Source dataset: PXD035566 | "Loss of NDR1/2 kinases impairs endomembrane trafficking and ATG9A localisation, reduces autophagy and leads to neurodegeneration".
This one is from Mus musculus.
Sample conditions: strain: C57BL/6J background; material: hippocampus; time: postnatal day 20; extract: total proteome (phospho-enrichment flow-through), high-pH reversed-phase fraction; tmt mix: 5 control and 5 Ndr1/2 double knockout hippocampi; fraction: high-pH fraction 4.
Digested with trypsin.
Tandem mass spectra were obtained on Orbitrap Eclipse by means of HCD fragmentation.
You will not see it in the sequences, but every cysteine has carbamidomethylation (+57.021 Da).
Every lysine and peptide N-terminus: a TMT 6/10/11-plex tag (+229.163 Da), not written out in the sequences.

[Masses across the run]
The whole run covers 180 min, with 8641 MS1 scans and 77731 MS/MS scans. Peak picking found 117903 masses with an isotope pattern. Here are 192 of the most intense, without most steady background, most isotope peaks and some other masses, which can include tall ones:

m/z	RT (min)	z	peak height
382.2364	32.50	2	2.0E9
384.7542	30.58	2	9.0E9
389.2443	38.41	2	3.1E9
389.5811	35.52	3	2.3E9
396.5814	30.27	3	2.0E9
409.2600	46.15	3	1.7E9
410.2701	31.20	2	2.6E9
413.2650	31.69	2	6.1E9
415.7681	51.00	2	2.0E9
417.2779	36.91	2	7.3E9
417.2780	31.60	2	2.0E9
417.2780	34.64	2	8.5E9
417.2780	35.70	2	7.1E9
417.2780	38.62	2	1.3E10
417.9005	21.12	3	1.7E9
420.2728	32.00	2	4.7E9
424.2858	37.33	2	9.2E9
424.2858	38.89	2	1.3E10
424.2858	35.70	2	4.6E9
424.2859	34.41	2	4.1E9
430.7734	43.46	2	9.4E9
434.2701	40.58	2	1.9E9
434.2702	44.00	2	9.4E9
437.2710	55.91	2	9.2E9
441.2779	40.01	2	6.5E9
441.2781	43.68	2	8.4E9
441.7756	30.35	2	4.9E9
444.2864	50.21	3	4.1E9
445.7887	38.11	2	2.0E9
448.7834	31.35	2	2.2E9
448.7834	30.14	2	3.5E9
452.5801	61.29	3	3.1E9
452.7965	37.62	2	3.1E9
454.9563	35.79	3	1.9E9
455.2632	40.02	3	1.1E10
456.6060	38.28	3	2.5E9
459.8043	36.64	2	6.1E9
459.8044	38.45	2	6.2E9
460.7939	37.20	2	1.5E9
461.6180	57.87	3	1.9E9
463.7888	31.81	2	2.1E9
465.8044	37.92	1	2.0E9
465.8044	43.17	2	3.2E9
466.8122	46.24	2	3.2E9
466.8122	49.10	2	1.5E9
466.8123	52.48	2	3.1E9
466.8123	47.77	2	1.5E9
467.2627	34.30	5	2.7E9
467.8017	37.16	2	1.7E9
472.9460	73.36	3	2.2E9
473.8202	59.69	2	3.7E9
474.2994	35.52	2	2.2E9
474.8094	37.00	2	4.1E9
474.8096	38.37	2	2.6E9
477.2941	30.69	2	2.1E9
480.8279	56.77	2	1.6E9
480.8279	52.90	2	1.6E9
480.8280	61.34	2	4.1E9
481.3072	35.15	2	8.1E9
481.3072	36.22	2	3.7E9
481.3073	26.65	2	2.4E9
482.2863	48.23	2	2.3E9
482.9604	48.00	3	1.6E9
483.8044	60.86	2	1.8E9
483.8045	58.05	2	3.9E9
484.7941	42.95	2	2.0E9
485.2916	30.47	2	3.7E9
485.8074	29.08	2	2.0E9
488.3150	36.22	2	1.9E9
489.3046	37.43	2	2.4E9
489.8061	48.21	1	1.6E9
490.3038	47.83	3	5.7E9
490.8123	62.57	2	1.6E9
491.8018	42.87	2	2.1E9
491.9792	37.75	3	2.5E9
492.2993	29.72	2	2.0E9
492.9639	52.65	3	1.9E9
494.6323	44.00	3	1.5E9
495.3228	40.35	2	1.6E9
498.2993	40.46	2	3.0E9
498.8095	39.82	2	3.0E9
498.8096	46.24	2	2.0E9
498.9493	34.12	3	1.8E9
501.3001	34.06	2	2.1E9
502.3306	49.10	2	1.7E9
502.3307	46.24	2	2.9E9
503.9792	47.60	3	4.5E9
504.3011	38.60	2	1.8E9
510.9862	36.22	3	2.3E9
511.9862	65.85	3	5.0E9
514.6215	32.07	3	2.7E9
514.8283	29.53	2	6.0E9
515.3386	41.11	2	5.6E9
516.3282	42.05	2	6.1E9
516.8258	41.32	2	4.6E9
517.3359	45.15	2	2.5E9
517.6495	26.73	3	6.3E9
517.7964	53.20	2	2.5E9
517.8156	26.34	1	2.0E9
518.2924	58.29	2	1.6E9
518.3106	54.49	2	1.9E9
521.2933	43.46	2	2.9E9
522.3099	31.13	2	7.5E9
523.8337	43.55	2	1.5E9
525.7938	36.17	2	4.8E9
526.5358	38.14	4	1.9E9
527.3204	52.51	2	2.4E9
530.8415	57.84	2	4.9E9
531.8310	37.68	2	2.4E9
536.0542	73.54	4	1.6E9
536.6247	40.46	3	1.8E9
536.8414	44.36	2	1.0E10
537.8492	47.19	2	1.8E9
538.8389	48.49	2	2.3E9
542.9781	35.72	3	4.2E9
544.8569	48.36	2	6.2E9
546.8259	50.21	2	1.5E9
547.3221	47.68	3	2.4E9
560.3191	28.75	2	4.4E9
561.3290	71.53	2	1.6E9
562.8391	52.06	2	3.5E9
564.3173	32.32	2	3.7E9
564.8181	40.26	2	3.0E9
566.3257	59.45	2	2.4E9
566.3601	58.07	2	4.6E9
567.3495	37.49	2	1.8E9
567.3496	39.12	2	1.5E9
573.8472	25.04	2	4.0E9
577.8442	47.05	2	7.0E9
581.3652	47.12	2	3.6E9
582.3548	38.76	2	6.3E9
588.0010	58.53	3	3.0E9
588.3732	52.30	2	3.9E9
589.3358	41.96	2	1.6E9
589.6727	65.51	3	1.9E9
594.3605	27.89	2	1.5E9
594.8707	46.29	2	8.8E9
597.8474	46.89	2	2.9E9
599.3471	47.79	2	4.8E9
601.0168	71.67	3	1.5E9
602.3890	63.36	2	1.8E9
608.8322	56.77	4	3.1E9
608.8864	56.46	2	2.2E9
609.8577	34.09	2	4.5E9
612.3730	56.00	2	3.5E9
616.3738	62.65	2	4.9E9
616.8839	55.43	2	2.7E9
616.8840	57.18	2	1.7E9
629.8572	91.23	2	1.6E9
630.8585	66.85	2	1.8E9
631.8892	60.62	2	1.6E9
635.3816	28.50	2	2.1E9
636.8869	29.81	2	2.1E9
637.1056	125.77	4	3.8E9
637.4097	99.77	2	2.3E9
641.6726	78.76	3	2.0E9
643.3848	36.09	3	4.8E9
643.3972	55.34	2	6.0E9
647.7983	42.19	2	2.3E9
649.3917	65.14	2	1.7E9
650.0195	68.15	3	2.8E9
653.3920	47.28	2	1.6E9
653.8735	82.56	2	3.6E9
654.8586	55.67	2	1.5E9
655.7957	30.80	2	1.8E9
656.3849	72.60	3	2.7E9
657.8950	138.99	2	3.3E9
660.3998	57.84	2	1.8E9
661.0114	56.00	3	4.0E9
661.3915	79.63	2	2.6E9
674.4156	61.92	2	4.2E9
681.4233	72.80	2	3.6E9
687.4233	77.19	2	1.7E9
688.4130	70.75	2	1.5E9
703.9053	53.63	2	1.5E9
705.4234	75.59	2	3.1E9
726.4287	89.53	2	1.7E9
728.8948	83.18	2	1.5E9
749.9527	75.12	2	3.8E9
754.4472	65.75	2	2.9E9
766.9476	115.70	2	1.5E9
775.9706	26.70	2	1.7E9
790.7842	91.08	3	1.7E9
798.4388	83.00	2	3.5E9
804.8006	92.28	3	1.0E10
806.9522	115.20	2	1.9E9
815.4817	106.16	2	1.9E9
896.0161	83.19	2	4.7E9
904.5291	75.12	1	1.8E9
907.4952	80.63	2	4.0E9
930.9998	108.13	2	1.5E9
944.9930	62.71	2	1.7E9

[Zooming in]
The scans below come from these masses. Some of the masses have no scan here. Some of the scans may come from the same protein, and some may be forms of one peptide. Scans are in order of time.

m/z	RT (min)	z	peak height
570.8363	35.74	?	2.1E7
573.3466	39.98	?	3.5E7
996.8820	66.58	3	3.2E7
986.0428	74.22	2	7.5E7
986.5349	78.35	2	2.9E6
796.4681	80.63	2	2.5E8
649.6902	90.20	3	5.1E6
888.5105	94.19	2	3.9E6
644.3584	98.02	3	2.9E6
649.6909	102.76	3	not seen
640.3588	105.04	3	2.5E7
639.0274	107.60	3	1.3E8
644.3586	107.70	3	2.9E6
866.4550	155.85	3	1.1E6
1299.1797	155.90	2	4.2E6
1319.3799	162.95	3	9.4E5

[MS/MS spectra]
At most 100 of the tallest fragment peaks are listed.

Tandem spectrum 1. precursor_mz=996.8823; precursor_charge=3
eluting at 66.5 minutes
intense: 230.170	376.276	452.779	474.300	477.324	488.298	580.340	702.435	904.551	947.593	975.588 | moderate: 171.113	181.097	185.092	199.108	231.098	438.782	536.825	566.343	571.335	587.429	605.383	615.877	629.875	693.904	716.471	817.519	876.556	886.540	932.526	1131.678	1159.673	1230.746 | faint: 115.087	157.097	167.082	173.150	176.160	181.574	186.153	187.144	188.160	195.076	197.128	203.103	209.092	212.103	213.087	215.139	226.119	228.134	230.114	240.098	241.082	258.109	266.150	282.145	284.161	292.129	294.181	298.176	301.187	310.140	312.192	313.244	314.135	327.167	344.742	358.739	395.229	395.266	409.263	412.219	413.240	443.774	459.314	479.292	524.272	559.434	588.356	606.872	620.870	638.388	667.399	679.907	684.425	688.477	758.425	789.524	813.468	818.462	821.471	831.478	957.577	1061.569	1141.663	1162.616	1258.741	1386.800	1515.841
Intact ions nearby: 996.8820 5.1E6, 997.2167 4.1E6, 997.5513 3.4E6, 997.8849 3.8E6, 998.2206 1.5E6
Match: KETSAPSVQEPTLTETEPQTK [confident, 99%]
Peak identities: int PS-CO at 157.097; int PS-H2O at 167.082; int PT-CO at 171.113; int PT-H2O at 181.097; int PS at 185.092; int TL-CO at 187.144; int TL-H2O at 197.128; int PT at 199.108; int ET-CO at 203.103; int QT-H2O at 212.103; int ET-H2O at 213.087; int TL at 215.139; int PQ at 226.119; int VQ at 228.134; int QT at 230.114; cleaved tag at 230.170; int ET at 231.098; int QE-H2O at 240.098; int QE at 258.109; int PSV-H2O at 266.150; int PSV at 284.161; int PTL-H2O at 294.181; int PTL at 312.192; int PQT at 327.167; b2(2+) at 358.739; y1 at 376.276; b3(2+) at 409.263; int PSVQ at 412.219; int PTLT at 413.240; b4-H2O(2+) at 443.774; b4(2+) at 452.779; y2-H2O at 459.314; y2 at 477.324; b5-H2O(2+) at 479.292; b5(2+) at 488.298; b6(2+) at 536.825; a1 at 559.434; b7-H2O(2+) at 571.335; b7(2+) at 580.340; b1 at 587.429; y3-NH3 at 588.356; y3 at 605.383; b8-H2O(2+) at 620.870; b8(2+) at 629.875; y4-H2O at 684.425; a2 at 688.477; b9(2+) at 693.904; y4 at 702.435; b2 at 716.471; b10(2+) at 758.425; a3 at 789.524; y5-H2O at 813.468; b3 at 817.519; y5 at 831.478; a4 at 876.556; b4-H2O at 886.540; b4 at 904.551; y6 at 932.526; a5 at 947.593; b5-H2O at 957.577; b5 at 975.588; y7 at 1061.569; a7 at 1131.678; b7-H2O at 1141.663; b7 at 1159.673; y8 at 1162.616; a8 at 1230.746; b8 at 1258.741; b9 at 1386.800; b10 at 1515.841

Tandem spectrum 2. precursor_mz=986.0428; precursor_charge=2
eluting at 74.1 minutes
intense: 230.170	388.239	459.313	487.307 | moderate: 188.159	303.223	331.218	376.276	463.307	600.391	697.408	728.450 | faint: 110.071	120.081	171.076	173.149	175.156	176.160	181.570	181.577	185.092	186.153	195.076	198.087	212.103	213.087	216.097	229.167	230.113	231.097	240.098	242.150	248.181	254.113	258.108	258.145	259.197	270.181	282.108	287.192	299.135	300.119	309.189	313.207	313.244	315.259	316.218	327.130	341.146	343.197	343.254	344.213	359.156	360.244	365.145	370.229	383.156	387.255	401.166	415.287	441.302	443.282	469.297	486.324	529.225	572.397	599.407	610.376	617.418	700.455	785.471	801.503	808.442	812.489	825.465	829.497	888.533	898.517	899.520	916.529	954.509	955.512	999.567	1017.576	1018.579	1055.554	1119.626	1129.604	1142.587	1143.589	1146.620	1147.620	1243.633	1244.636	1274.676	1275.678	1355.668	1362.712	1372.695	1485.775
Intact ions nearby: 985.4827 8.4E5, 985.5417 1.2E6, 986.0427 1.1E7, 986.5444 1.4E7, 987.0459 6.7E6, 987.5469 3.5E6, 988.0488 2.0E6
Match: TGVIQTSTEQSFSK [confident, 99%]
Peak identities: immonium F at 120.081; int QS-H2O at 198.087; int QT-H2O at 212.103; int TE-H2O at 213.087; int QS at 216.097; int QT at 230.113; cleaved tag at 230.170; int TE at 231.097; int EQ-H2O at 240.098; int IQ at 242.150; int EQ at 258.108; int GVI at 270.181; a1 at 303.223; b1 at 331.218; int TEQ-H2O at 341.146; int IQT at 343.197; int TEQ at 359.156; a2 at 360.244; b2-H2O at 370.229; y1 at 376.276; b2 at 388.239; a3 at 459.313; y2 at 463.307; b3-H2O at 469.297; b3 at 487.307; a4 at 572.397; b4 at 600.391; y3 at 610.376; y4 at 697.408; a5 at 700.455; b5 at 728.450; a6 at 801.503; y5-NH3 at 808.442; y5 at 825.465; b6 at 829.497; a7 at 888.533; b7-H2O at 898.517; b7 at 916.529; y6 at 954.509; b8-H2O at 999.567; b8 at 1017.576; b8 iso1 at 1018.579; y7 at 1055.554; y8 at 1142.587; y8 iso1 at 1143.589; b9 at 1146.620; y9 at 1243.633; b10 at 1274.676

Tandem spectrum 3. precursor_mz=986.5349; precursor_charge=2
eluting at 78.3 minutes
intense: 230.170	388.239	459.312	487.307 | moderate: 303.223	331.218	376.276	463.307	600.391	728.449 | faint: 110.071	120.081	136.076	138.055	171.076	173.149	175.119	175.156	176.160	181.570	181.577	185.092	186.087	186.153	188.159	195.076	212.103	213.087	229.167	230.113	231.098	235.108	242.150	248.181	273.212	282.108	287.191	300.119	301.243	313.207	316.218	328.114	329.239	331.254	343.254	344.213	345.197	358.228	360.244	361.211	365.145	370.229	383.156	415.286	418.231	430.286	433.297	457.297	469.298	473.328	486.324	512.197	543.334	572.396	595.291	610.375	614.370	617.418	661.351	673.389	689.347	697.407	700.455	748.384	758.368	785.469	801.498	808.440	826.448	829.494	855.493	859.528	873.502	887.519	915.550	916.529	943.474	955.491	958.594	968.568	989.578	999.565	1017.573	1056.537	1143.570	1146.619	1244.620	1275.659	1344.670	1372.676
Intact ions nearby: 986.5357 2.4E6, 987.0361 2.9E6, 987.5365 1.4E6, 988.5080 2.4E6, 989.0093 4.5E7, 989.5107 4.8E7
Against scan 2, this peptide measures about 0.98 Da heavier. Shared peaks include that scan's b6, b7, b8, b9, y1, y2, y3 and y4. Moved by the same mass: scan 2's b10 to 1275.659, y5 to 826.448, y6 to 955.491, y7 to 1056.537, y8 to 1143.570.
Match: TGVIQTSTEQ(+0.98)SFSK [confident, 99%]
Peak identities: immonium F at 120.081; int QT-H2O at 212.103; int TE-H2O at 213.087; int QT at 230.113; cleaved tag at 230.170; int TE at 231.098; int SF at 235.108; int IQ at 242.150; a1 at 303.223; b1 at 331.218; a2 at 360.244; b2-H2O at 370.229; y1 at 376.276; b2 at 388.239; a3 at 459.312; y2 at 463.307; b3-H2O at 469.298; b3 at 487.307; a4 at 572.396; b4 at 600.391; y3 at 610.375; y4 at 697.407; a5 at 700.455; b5 at 728.449; a6 at 801.498; y5-H2O at 808.440; y5 at 826.448; b6 at 829.494; b7 at 916.529; y6 at 955.491; a8 at 989.578; b8-H2O at 999.565; b8 at 1017.573; y7 at 1056.537; y8 at 1143.570; b9 at 1146.619; y9 at 1244.620; b10 at 1275.659; y10 at 1372.676

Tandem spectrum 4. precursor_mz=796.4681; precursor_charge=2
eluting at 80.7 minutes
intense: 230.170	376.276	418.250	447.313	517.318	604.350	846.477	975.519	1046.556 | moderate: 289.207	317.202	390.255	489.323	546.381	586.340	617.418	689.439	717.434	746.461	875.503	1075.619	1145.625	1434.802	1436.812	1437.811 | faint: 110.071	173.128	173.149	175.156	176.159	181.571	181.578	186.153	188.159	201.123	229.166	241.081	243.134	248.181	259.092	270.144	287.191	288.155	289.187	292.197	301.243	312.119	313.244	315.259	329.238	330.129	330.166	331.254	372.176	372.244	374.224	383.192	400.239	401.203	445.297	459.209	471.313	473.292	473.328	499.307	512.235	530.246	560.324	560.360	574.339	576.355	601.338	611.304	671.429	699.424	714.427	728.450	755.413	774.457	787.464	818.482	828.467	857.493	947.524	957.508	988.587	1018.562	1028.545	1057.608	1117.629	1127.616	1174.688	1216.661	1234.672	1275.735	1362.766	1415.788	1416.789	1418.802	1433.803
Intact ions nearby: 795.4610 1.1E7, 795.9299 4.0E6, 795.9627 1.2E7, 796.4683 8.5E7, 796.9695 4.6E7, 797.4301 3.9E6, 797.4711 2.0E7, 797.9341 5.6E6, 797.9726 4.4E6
Match: STVSIEEAVAK [confident, 99%]
Peak identities: int TV-CO at 173.128; int TV at 201.123; cleaved tag at 230.170; int EE-H2O at 241.081; int IE at 243.134; int EE at 259.092; int TVS-H2O at 270.144; int TVS at 288.155; a1 at 289.207; int EEA-H2O at 312.119; b1 at 317.202; int EEA at 330.129; int SIE at 330.166; int IEE at 372.176; y1 at 376.276; a2 at 390.255; b2-H2O at 400.239; b2 at 418.250; y2 at 447.313; int SIEE at 459.209; a3 at 489.323; b3-H2O at 499.307; b3 at 517.318; y3 at 546.381; a4 at 576.355; b4-H2O at 586.340; b4 at 604.350; y4 at 617.418; a5 at 689.439; b5-H2O at 699.424; b5 at 717.434; y5-H2O at 728.450; y5 at 746.461; precursor-H2O(2+) at 787.464; a6 at 818.482; b6-H2O at 828.467; b6 at 846.477; y6-H2O at 857.493; y6 at 875.503; a7 at 947.524; b7-H2O at 957.508; b7 at 975.519; y7 at 988.587; a8 at 1018.562; b8-H2O at 1028.545; b8 at 1046.556; y8-H2O at 1057.608; y8 at 1075.619; a9 at 1117.629; b9-H2O at 1127.616; b9 at 1145.625; y9 at 1174.688; b10 at 1216.661; y10 at 1275.735

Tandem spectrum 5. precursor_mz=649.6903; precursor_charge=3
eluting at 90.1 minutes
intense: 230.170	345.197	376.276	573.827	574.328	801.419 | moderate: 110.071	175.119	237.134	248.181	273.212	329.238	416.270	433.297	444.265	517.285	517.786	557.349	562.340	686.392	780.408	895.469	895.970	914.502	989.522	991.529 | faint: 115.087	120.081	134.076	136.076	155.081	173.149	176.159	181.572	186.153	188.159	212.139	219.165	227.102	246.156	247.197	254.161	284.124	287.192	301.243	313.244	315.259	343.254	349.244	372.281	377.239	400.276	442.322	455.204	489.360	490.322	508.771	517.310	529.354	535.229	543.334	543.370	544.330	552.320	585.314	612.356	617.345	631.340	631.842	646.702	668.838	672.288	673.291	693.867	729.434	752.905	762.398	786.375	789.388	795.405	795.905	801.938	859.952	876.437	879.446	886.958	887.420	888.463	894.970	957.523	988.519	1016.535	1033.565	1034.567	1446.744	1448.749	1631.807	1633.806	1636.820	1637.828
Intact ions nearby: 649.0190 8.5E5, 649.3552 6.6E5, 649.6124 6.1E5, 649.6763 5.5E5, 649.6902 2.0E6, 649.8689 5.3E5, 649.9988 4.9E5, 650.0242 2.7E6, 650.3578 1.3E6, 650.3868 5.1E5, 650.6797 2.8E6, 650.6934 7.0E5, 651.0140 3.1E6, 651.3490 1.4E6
Match: DVLEDIPRW(+31.99)EGK [probable, 90%]
Peak identities: cleaved tag at 230.170; b1 at 345.197; y1 at 376.276; a2 at 416.270; y2 at 433.297; b2 at 444.265; y6-NH3(2+) at 508.771; y6(2+) at 517.285; y6(2+) iso1 at 517.786; a3 at 529.354; y3-H2O at 544.330; b3 at 557.349; y3 at 562.340; y7(2+) at 573.827; y7(2+) iso1 at 574.328; int IPRW(+31.99) at 585.314; y8(2+) at 631.340; y8(2+) iso1 at 631.842; b4 at 686.392; y4-H2O at 762.398; y4 at 780.408; b5 at 801.419; y11(2+) at 801.938; b6 at 914.502; y6-NH3 at 1016.535; y6 at 1033.565; y6 iso1 at 1034.567

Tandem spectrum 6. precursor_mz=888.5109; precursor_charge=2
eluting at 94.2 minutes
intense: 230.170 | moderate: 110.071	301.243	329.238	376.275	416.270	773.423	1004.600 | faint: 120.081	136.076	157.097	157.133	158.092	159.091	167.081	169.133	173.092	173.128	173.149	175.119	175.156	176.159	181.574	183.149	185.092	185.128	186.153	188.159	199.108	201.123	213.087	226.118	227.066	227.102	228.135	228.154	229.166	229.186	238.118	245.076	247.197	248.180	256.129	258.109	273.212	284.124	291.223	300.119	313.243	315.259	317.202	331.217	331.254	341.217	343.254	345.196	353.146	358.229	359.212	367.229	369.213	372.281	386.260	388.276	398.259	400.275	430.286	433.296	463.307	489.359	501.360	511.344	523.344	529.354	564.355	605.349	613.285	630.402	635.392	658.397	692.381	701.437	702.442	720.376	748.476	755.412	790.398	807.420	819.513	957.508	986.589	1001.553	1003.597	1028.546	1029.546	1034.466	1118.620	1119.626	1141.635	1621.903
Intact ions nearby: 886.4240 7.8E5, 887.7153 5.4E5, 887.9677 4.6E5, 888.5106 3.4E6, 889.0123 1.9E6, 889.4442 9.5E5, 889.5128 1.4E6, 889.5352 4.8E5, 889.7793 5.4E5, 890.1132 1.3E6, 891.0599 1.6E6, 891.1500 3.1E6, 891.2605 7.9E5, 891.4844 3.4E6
Match: VSLQ(+0.98)DPSALATSK [confident, 99%]
Peak identities: cleaved tag at 230.170; int PSA-H2O at 238.118; int PSA at 256.129; int DPS at 300.119; a1 at 301.243; b1 at 329.238; int PSAL at 369.213; y1 at 376.275; a2 at 388.276; b2-H2O at 398.259; b2 at 416.270; y2 at 463.307; a3 at 501.360; b3-H2O at 511.344; b3 at 529.354; y3 at 564.355; a4 at 630.402; y4 at 635.392; b4 at 658.397; y5 at 748.476; b5-H2O at 755.412; b5 at 773.423; y6 at 819.513; b7 at 957.508; y8 at 1003.597; b8 at 1028.546; y9 at 1118.620; b9 at 1141.635

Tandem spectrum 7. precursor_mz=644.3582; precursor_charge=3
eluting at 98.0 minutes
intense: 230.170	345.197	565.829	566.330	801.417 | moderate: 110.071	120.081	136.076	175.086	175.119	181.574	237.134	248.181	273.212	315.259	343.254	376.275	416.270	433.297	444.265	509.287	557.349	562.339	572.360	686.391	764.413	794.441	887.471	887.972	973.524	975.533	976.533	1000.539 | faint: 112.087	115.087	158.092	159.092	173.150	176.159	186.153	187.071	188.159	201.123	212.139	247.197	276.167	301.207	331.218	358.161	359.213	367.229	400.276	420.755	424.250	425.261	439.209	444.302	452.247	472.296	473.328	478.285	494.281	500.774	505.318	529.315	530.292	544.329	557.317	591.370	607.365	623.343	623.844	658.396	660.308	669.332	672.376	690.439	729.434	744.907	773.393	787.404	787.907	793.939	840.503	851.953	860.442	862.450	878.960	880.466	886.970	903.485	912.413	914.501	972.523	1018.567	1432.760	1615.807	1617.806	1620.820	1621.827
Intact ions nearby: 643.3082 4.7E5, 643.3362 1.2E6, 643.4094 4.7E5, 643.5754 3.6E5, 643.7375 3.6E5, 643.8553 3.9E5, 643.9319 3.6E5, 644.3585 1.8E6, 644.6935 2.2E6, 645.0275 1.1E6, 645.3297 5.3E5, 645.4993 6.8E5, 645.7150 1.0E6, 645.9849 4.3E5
Compared with scan 5, this peptide measures about 16.00 Da lighter. Shared peaks include that scan's b2, b3, b4, b5, b6, y1, y2 and y3. Shifted by that mass, divided by the ion's charge: scan 5's y4 to 764.413, y6(2+) to 509.287, y7(2+) to 565.829, y8(2+) to 623.343, y11(2+) to 793.939.
Match: DVLEDIPRW(+15.99)EGK [probable, 90%]
Peak identities: immonium R-NH3 at 112.087; immonium W at 159.092; cleaved tag at 230.170; b1 at 345.197; int LED at 358.161; y1 at 376.275; a2 at 416.270; y2 at 433.297; b2 at 444.265; y5-NH3(2+) at 452.247; y6-NH3(2+) at 500.774; y6(2+) at 509.287; y3-H2O at 544.329; y7-NH3(2+) at 557.317; b3 at 557.349; y3 at 562.339; y7(2+) at 565.829; y7(2+) iso1 at 566.330; y8(2+) at 623.343; a4 at 658.396; b4 at 686.391; y4 at 764.413; y11(2+) at 793.939; y11(2+) iso1 at 794.441; b5 at 801.417; y5-NH3 at 903.485; b6 at 914.501; y6-NH3 at 1000.539

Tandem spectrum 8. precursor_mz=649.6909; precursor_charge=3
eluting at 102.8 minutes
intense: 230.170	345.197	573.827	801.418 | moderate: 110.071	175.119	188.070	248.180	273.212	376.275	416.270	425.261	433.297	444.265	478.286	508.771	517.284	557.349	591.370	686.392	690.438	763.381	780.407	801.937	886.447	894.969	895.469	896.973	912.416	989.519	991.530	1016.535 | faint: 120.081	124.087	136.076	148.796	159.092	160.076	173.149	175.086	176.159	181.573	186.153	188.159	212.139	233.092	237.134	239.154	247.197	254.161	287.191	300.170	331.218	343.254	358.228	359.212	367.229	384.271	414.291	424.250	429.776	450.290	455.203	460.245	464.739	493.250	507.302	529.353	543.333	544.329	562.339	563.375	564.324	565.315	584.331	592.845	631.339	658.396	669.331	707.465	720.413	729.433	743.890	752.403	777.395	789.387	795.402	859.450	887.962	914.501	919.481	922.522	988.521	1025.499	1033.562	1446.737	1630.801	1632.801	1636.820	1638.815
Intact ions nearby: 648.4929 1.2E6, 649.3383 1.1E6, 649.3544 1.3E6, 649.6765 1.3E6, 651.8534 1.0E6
The same precursor as scan 5, but 13 min later. The peaks in common include that scan's y2, y3, y4, y6, y6(2+), y7(2+), y8(2+) and y11(2+).
Match: DVLEDIPRW(+31.99)EGK [probable, 90%]
Peak identities: immonium W at 159.092; cleaved tag at 230.170; int PR at 254.161; b1 at 345.197; y1 at 376.275; a2 at 416.270; y2 at 433.297; b2 at 444.265; y5-NH3(2+) at 460.245; y6-NH3(2+) at 508.771; y6(2+) at 517.284; a3 at 529.353; y3-H2O at 544.329; b3 at 557.349; y3 at 562.339; y7-NH3(2+) at 565.315; y7(2+) at 573.827; b8(2+) at 584.331; y8(2+) at 631.339; a4 at 658.396; b4 at 686.392; y10-NH3(2+) at 743.890; y10(2+) at 752.403; y4-NH3 at 763.381; b11-H2O(2+) at 777.395; y4 at 780.407; b5 at 801.418; y11(2+) at 801.937; b6 at 914.501; y5-NH3 at 919.481; y6-NH3 at 1016.535; y6 at 1033.562

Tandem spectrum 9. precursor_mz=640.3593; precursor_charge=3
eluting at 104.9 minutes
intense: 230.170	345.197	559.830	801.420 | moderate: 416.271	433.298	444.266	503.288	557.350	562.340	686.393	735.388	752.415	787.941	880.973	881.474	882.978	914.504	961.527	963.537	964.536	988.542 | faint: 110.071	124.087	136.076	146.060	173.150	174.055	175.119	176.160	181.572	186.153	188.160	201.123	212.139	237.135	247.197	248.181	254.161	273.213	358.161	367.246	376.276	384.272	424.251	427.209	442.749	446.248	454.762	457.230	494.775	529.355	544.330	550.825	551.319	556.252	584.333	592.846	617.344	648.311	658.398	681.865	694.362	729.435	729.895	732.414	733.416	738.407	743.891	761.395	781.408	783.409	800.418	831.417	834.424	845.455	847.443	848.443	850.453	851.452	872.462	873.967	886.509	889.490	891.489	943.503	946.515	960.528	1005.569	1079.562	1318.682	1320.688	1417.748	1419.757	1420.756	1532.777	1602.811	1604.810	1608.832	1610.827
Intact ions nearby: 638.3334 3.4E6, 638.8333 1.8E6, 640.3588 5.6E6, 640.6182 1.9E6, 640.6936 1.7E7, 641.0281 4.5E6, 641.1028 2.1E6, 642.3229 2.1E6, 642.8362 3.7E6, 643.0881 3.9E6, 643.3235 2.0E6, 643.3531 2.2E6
Relative to scan 7, this peptide measures about 12.00 Da lighter. The peaks in common include scan 7's b2, b3, b4, b5, b6, y1, y2 and y3. Shifted by that mass, divided by the ion's charge: that scan's y4 to 752.415, y6(2+) to 503.288, y7(2+) to 559.830, y8(2+) to 617.344, y11(2+) to 787.941.
Match: DVLEDIPRW(+3.99)EGK [probable, 90%]
Peak identities: cleaved tag at 230.170; int PR at 254.161; b1 at 345.197; int LED at 358.161; int IPR at 367.246; y1 at 376.276; a2 at 416.271; y2 at 433.298; b2 at 444.266; y5-NH3(2+) at 446.248; y5(2+) at 454.762; int VLED at 457.230; y6-NH3(2+) at 494.775; y6(2+) at 503.288; a3 at 529.355; y3-H2O at 544.330; y7-H2O(2+) at 550.825; y7-NH3(2+) at 551.319; b3 at 557.350; y7(2+) at 559.830; y3 at 562.340; b8(2+) at 584.333; y8(2+) at 617.344; a4 at 658.398; y9(2+) at 681.865; b4 at 686.393; y10-NH3(2+) at 729.895; y4-NH3 at 735.388; y10(2+) at 738.407; b10(2+) at 743.891; y4 at 752.415; b5-H2O at 783.409; y11(2+) at 787.941; b5 at 801.420; a6 at 886.509; y5-NH3 at 891.489; b6 at 914.504; y6-NH3 at 988.542; y6 at 1005.569

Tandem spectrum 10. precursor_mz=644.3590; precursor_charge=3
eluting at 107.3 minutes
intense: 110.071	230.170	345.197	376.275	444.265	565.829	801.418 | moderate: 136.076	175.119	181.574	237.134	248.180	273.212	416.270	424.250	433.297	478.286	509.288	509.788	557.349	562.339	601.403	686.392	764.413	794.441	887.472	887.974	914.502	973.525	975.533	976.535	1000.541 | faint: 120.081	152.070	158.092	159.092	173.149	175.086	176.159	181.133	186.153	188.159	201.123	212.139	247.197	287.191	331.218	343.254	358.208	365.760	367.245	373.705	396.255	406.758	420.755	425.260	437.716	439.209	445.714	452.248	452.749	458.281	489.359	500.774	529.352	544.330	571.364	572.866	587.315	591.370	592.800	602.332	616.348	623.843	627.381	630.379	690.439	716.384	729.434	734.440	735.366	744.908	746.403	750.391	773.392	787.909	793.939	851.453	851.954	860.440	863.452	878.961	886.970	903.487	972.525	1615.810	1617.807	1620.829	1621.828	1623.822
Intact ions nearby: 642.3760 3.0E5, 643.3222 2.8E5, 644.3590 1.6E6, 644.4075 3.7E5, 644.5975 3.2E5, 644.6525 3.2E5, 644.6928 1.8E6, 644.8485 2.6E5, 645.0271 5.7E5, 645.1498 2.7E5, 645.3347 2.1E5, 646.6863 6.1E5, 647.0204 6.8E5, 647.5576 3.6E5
The same precursor as scan 7, but 9 min later. The peaks in common include that scan's b6, y1, y2, y3, y4, y6(2+), y7(2+) and y11(2+).
Match: DVLEDIPRW(+15.99)EGK [likely, 75%]
Peak identities: immonium W at 159.092; cleaved tag at 230.170; b1 at 345.197; int IPR at 367.245; y4-H2O(2+) at 373.705; y1 at 376.275; a2 at 416.270; y2 at 433.297; b2 at 444.265; y5-NH3(2+) at 452.248; y5-NH3(2+) iso1 at 452.749; y6-NH3(2+) at 500.774; y6(2+) at 509.288; y6(2+) iso1 at 509.788; a3 at 529.352; y3-H2O at 544.330; b3 at 557.349; y3 at 562.339; y7(2+) at 565.829; b4 at 686.392; y4-H2O at 746.403; y4 at 764.413; y11(2+) at 793.939; b5 at 801.418; y5-NH3 at 903.487; b6 at 914.502; y6-NH3 at 1000.541

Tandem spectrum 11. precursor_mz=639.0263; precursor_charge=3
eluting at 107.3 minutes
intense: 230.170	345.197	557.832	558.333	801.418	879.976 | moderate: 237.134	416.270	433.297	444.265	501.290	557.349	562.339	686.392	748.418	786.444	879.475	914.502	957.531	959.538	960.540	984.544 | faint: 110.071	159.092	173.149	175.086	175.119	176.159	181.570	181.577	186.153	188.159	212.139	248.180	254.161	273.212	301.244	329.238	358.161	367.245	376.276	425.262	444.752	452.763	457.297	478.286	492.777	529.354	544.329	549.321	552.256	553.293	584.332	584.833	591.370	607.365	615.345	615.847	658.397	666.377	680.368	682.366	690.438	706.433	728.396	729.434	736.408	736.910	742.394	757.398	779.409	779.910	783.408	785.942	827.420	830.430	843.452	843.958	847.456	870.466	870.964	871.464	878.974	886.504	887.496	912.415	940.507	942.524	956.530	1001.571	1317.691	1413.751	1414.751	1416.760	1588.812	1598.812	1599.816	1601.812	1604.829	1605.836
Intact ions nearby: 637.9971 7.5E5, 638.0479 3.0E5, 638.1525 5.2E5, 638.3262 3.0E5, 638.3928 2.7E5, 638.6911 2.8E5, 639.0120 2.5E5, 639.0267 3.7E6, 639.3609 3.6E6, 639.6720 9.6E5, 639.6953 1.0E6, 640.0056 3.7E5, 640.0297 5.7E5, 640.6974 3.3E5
Relative to scan 9, this peptide measures about 4.00 Da lighter. Recurring here: scan 9's b3, b4, b5, b6, b8(2+), y1, y2 and y3. Shifted by that mass, divided by the ion's charge: scan 9's y4 to 748.418, y5(2+) to 452.763, y6 to 1001.571, y6(2+) to 501.290, y7(2+) to 557.832.
Match: DVLEDIPRWEGK [confident, 99%]
Peak identities: immonium W at 159.092; cleaved tag at 230.170; int PR at 254.161; b1 at 345.197; int LED at 358.161; int IPR at 367.245; y1 at 376.276; a2 at 416.270; y2 at 433.297; b2 at 444.265; y5(2+) at 452.763; y6-NH3(2+) at 492.777; y6(2+) at 501.290; a3 at 529.354; y3-H2O at 544.329; y7-NH3(2+) at 549.321; b3 at 557.349; y7(2+) at 557.832; y7(2+) iso1 at 558.333; y3 at 562.339; b8(2+) at 584.332; b8(2+) iso1 at 584.833; y8(2+) at 615.345; y8(2+) iso1 at 615.847; a4 at 658.397; b4 at 686.392; y10(2+) at 736.408; y4 at 748.418; b5-H2O at 783.408; y11(2+) at 785.942; b5 at 801.418; y5-H2O at 886.504; y5-NH3 at 887.496; b6 at 914.502; y6-NH3 at 984.544; y6 at 1001.571

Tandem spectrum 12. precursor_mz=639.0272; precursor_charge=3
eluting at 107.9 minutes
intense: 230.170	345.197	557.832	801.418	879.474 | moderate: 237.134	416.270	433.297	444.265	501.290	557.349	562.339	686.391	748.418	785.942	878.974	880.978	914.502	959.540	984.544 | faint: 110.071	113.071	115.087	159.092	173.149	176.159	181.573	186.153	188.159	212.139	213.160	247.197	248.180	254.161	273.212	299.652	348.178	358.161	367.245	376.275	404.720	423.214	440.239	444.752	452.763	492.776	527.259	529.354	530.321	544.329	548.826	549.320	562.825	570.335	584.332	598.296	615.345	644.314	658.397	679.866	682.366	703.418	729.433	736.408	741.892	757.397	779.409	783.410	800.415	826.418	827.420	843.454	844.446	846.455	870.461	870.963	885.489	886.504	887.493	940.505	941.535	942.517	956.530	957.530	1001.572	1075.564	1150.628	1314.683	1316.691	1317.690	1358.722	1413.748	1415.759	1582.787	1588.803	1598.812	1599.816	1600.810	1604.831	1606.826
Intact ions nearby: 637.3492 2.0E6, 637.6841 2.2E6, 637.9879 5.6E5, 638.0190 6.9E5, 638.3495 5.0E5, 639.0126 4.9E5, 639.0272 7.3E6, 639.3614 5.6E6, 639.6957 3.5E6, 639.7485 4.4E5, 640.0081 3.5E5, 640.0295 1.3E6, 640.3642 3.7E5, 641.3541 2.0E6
The same precursor as scan 11. Shared peaks include that scan's y4, y5(2+), y6, y6(2+), y7(2+), y8(2+), y10(2+) and y11(2+).
Match: DVLEDIPRWEGK [confident, 99%]
Peak identities: immonium W at 159.092; int VL at 213.160; cleaved tag at 230.170; int PR at 254.161; b1 at 345.197; int LED at 358.161; int IPR at 367.245; y1 at 376.275; a2 at 416.270; y2 at 433.297; int PRW at 440.239; b2 at 444.265; y5(2+) at 452.763; y6-NH3(2+) at 492.776; y6(2+) at 501.290; a3 at 529.354; y3-H2O at 544.329; y7-H2O(2+) at 548.826; y7-NH3(2+) at 549.320; b3 at 557.349; y7(2+) at 557.832; y3 at 562.339; b8(2+) at 584.332; y8(2+) at 615.345; a4 at 658.397; y9(2+) at 679.866; b4 at 686.391; y10(2+) at 736.408; b10(2+) at 741.892; y4 at 748.418; b5-H2O at 783.410; y11(2+) at 785.942; b5 at 801.418; y5-H2O at 886.504; y5-NH3 at 887.493; b6 at 914.502; y6-NH3 at 984.544; y6 at 1001.572; b8-NH3 at 1150.628; y9 at 1358.722

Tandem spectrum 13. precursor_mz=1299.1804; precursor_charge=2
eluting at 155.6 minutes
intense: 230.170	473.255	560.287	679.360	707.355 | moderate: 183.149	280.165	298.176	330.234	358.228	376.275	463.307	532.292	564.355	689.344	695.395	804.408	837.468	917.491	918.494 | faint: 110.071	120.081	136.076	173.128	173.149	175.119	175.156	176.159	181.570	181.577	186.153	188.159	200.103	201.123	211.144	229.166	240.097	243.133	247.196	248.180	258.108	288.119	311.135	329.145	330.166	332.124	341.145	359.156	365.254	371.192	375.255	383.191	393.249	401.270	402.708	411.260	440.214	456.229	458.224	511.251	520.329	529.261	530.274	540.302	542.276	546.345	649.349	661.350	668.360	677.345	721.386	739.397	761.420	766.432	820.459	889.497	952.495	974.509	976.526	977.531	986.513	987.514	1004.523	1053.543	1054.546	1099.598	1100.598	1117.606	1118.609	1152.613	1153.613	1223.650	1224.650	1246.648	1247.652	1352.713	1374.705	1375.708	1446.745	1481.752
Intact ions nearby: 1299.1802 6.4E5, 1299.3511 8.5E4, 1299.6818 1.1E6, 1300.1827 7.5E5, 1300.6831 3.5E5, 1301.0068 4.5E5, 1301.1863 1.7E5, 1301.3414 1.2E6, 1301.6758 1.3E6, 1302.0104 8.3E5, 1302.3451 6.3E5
Match: QDSFPISLEQAVTDAAMTSK [confident, 99%]
Peak identities: immonium F at 120.081; int IS-CO at 173.128; int PI-CO at 183.149; int QA at 200.103; int IS at 201.123; int PI at 211.144; cleaved tag at 230.170; int EQ-H2O at 240.097; int LE at 243.133; int EQ at 258.108; int PIS-H2O at 280.165; int TDA at 288.119; int PIS at 298.176; int EQA-H2O at 311.135; int EQA at 329.145; int SLE at 330.166; a1 at 330.234; b1 at 358.228; int TDAA at 359.156; int LEQ at 371.192; y1 at 376.275; int PISL at 411.260; b2-NH3 at 456.229; int SLEQ at 458.224; y2 at 463.307; b2 at 473.255; a3 at 532.292; int PISLE at 540.302; b3-H2O at 542.276; y3-H2O at 546.345; b3 at 560.287; y3 at 564.355; int PISLEQ at 668.360; a4 at 679.360; b4-H2O at 689.344; y4 at 695.395; b4 at 707.355; y5 at 766.432; b5 at 804.408; y6 at 837.468; a6 at 889.497; b6 at 917.491; b6 iso1 at 918.494; y7 at 952.495; a7 at 976.526; a7 iso1 at 977.531; b7-H2O at 986.513; b7-H2O iso1 at 987.514; b7 at 1004.523; y8 at 1053.543; y18-NH3(2+) at 1054.546; b8-H2O at 1099.598; b8-H2O iso1 at 1100.598; b8 at 1117.606; b8 iso1 at 1118.609; y9 at 1152.613; y10 at 1223.650; b9 at 1246.648; b10 at 1374.705

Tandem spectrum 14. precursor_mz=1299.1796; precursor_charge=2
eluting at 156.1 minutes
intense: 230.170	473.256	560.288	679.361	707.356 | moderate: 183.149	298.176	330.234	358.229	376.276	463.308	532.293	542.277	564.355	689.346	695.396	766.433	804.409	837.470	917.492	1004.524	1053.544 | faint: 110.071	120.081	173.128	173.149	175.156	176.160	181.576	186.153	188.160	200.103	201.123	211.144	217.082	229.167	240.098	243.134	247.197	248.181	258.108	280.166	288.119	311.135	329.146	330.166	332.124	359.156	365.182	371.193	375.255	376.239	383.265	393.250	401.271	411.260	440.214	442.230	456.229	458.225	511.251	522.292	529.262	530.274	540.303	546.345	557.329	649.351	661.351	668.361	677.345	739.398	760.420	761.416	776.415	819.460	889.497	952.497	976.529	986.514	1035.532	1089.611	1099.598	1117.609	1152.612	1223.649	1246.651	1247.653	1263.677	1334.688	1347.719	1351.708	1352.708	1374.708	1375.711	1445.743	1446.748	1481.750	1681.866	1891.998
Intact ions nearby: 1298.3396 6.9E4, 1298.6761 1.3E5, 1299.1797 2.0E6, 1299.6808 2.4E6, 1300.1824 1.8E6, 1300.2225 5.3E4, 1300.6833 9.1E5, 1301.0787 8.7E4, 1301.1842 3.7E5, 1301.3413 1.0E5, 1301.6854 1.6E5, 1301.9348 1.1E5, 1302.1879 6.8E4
The same precursor as scan 13. Recurring here: that scan's y3, y4, y5, y6, y7, y8, y9 and y10.
Match: QDSFPISLEQAVTDAAMTSK [confident, 99%]
Peak identities: immonium F at 120.081; int IS-CO at 173.128; int PI-CO at 183.149; int QA at 200.103; int IS at 201.123; int PI at 211.144; int TD at 217.082; cleaved tag at 230.170; int EQ-H2O at 240.098; int LE at 243.134; int EQ at 258.108; int PIS-H2O at 280.166; int TDA at 288.119; int PIS at 298.176; int EQA-H2O at 311.135; int EQA at 329.146; int SLE at 330.166; a1 at 330.234; b1 at 358.229; int TDAA at 359.156; int LEQ at 371.193; y1 at 376.276; int PISL at 411.260; int LEQA at 442.230; b2-NH3 at 456.229; int SLEQ at 458.225; y2 at 463.308; b2 at 473.256; a3 at 532.293; int PISLE at 540.303; b3-H2O at 542.277; y3-H2O at 546.345; b3 at 560.288; y3 at 564.355; int PISLEQ at 668.361; a4 at 679.361; b4-H2O at 689.346; y4 at 695.396; b4 at 707.356; y5 at 766.433; a5 at 776.415; b5 at 804.409; y6-H2O at 819.460; y6 at 837.470; a6 at 889.497; b6 at 917.492; y7 at 952.497; a7 at 976.529; b7-H2O at 986.514; b7 at 1004.524; y8-H2O at 1035.532; y8 at 1053.544; a8 at 1089.611; b8-H2O at 1099.598; b8 at 1117.609; y9 at 1152.612; y10 at 1223.649; b9 at 1246.651; b9 iso1 at 1247.653; y11-NH3 at 1334.688; y11 at 1351.708; y11 iso1 at 1352.708; b10 at 1374.708; b10 iso1 at 1375.711; b11 at 1445.743; b11 iso1 at 1446.748

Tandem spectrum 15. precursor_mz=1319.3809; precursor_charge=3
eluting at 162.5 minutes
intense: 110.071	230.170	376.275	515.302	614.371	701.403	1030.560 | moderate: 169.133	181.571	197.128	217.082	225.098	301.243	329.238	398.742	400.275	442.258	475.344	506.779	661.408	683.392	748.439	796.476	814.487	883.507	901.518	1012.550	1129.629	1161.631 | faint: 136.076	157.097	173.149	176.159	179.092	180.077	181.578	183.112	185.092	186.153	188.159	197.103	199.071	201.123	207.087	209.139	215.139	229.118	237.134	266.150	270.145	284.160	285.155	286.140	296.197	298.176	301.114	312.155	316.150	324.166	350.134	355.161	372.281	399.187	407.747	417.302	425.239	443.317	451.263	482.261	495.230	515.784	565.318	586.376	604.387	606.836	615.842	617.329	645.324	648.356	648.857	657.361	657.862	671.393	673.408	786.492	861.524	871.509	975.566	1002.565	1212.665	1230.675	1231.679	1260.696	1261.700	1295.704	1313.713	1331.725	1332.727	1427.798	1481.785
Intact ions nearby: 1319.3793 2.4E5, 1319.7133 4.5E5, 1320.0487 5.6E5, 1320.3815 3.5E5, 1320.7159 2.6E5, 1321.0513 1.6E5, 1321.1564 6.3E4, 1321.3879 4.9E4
Match: VADVSISEVTTLLGNVHSPVVEGYVGENISGEVK [confident, 99%]
Peak identities: immonium H at 110.071; immonium Y at 136.076; int VG at 157.097; int PV-CO at 169.133; int SI-H2O at 183.112; int SP at 185.092; int HS-CO at 197.103; int PV at 197.128; int SE-H2O at 199.071; int SI at 201.123; int HS-H2O at 207.087; int VH-CO at 209.139; int TL at 215.139; int SE at 217.082; int HS at 225.098; int EV at 229.118; cleaved tag at 230.170; int VH at 237.134; int SPV-H2O at 266.150; int SPV at 284.160; int LGN at 285.155; int ADV at 286.140; int PVV at 296.197; int GEN at 301.114; a1 at 301.243; int SEV at 316.150; int VHS at 324.166; b1 at 329.238; int EGY at 350.134; a2 at 372.281; y1 at 376.275; b2 at 400.275; int PVVE at 425.239; y2 at 475.344; int PVVEG at 482.261; b3 at 515.302; y3-H2O at 586.376; y3 at 604.387; b4 at 614.371; int PVVEGY at 645.324; y4 at 661.408; a5 at 673.408; b5-H2O at 683.392; b5 at 701.403; y5 at 748.439; a6 at 786.492; b6-H2O at 796.476; b6 at 814.487; y6 at 861.524; b7-H2O at 883.507; b7 at 901.518; y7 at 975.566; a8 at 1002.565; b8-H2O at 1012.550; b8 at 1030.560; b9 at 1129.629; y9 at 1161.631; b10-H2O at 1212.665; b10 at 1230.675; b10 iso1 at 1231.679; y10 at 1260.696; y10 iso1 at 1261.700; precursor-NH3(3+) at 1313.713; b11 at 1331.725; b11 iso1 at 1332.727

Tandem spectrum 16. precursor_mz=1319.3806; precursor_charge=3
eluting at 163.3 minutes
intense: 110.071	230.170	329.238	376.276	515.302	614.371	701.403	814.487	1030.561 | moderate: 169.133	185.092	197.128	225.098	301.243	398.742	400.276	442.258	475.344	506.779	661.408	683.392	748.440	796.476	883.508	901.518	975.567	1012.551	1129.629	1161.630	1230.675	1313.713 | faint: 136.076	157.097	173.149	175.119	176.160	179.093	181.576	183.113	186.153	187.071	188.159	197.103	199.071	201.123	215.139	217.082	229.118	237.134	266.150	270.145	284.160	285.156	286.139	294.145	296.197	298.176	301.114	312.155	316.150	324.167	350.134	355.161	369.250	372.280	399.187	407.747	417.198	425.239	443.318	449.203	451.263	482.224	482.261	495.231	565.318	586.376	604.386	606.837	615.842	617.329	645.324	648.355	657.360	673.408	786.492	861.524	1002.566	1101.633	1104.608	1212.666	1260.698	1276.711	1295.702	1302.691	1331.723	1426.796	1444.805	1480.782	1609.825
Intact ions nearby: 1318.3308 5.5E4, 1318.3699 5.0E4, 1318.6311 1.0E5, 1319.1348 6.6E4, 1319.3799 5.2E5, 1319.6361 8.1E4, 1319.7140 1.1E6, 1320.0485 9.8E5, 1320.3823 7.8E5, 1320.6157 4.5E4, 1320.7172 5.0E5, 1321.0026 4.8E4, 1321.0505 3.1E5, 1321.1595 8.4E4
The same precursor as scan 15. Shared peaks include that scan's y2, y3, y4, y5, y6, y7, y9 and y10.
Match: VADVSISEVTTLLGNVHSPVVEGYVGENISGEVK [confident, 99%]
Peak identities: immonium H at 110.071; immonium Y at 136.076; int VG at 157.097; int PV-CO at 169.133; int SI-H2O at 183.113; int SP at 185.092; int AD at 187.071; int HS-CO at 197.103; int PV at 197.128; int SE-H2O at 199.071; int SI at 201.123; int TL at 215.139; int SE at 217.082; int HS at 225.098; int EV at 229.118; cleaved tag at 230.170; int VH at 237.134; int SPV-H2O at 266.150; int SPV at 284.160; int LGN at 285.156; int ADV at 286.139; int PVV at 296.197; int GEN at 301.114; a1 at 301.243; int SEV at 316.150; int VHS at 324.167; b1 at 329.238; int EGY at 350.134; a2 at 372.280; y1 at 376.276; b2 at 400.276; int SISE at 417.198; int PVVE at 425.239; int VEGY at 449.203; y2 at 475.344; int PVVEG at 482.261; b3 at 515.302; y3-H2O at 586.376; y3 at 604.386; b4 at 614.371; int PVVEGY at 645.324; y4 at 661.408; a5 at 673.408; b5-H2O at 683.392; b5 at 701.403; y5 at 748.440; a6 at 786.492; b6-H2O at 796.476; b6 at 814.487; y6 at 861.524; b7-H2O at 883.508; b7 at 901.518; y7 at 975.567; a8 at 1002.566; b8-H2O at 1012.551; b8 at 1030.561; a9 at 1101.633; y8 at 1104.608; b9 at 1129.629; y9 at 1161.630; b10-H2O at 1212.666; b10 at 1230.675; y10 at 1260.698; precursor-NH3(3+) at 1313.713; b11 at 1331.723; b12-H2O at 1426.796; b12 at 1444.805; y12 at 1480.782; y13 at 1609.825

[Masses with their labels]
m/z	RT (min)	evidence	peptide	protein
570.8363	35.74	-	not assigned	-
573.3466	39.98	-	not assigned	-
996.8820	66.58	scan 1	KETSAPSVQEPTLTETEPQTK	Map2
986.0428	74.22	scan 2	TGVIQTSTEQSFSK	Map2
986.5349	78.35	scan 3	TGVIQTSTEQ(+0.98)SFSK	Map2
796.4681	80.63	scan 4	STVSIEEAVAK	Map2
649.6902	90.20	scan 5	DVLEDIPRW(+31.99)EGK	Map2
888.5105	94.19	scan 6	VSLQ(+0.98)DPSALATSK	Map2
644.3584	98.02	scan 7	DVLEDIPRW(+15.99)EGK	Map2
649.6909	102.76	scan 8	DVLEDIPRW(+31.99)EGK	Map2
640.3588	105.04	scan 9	DVLEDIPRW(+3.99)EGK	Map2
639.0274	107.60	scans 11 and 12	DVLEDIPRWEGK	Map2
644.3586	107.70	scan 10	DVLEDIPRW(+15.99)EGK (uncertain)	Map2, if the peptide is right
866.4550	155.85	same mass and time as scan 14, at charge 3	QDSFPISLEQAVTDAAMTSK	Map2
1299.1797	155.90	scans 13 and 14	QDSFPISLEQAVTDAAMTSK	Map2
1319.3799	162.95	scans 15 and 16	VADVSISEVTTLLGNVHSPVVEGYVGENISGEVK	Map2

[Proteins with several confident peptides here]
- Scans 1, 2, 3, 4, 5, 6, 7, 8, 9, 11, 12, 13, 14, 15 and 16: 7 peptides of Microtubule-associated protein 2 (Map2, P20357). These scans cover residues 294-305, 350-362, 378-411, 419-439, 444-454, 466-479 and 494-513 of its 1828 residues. Scan 10 may belong here too.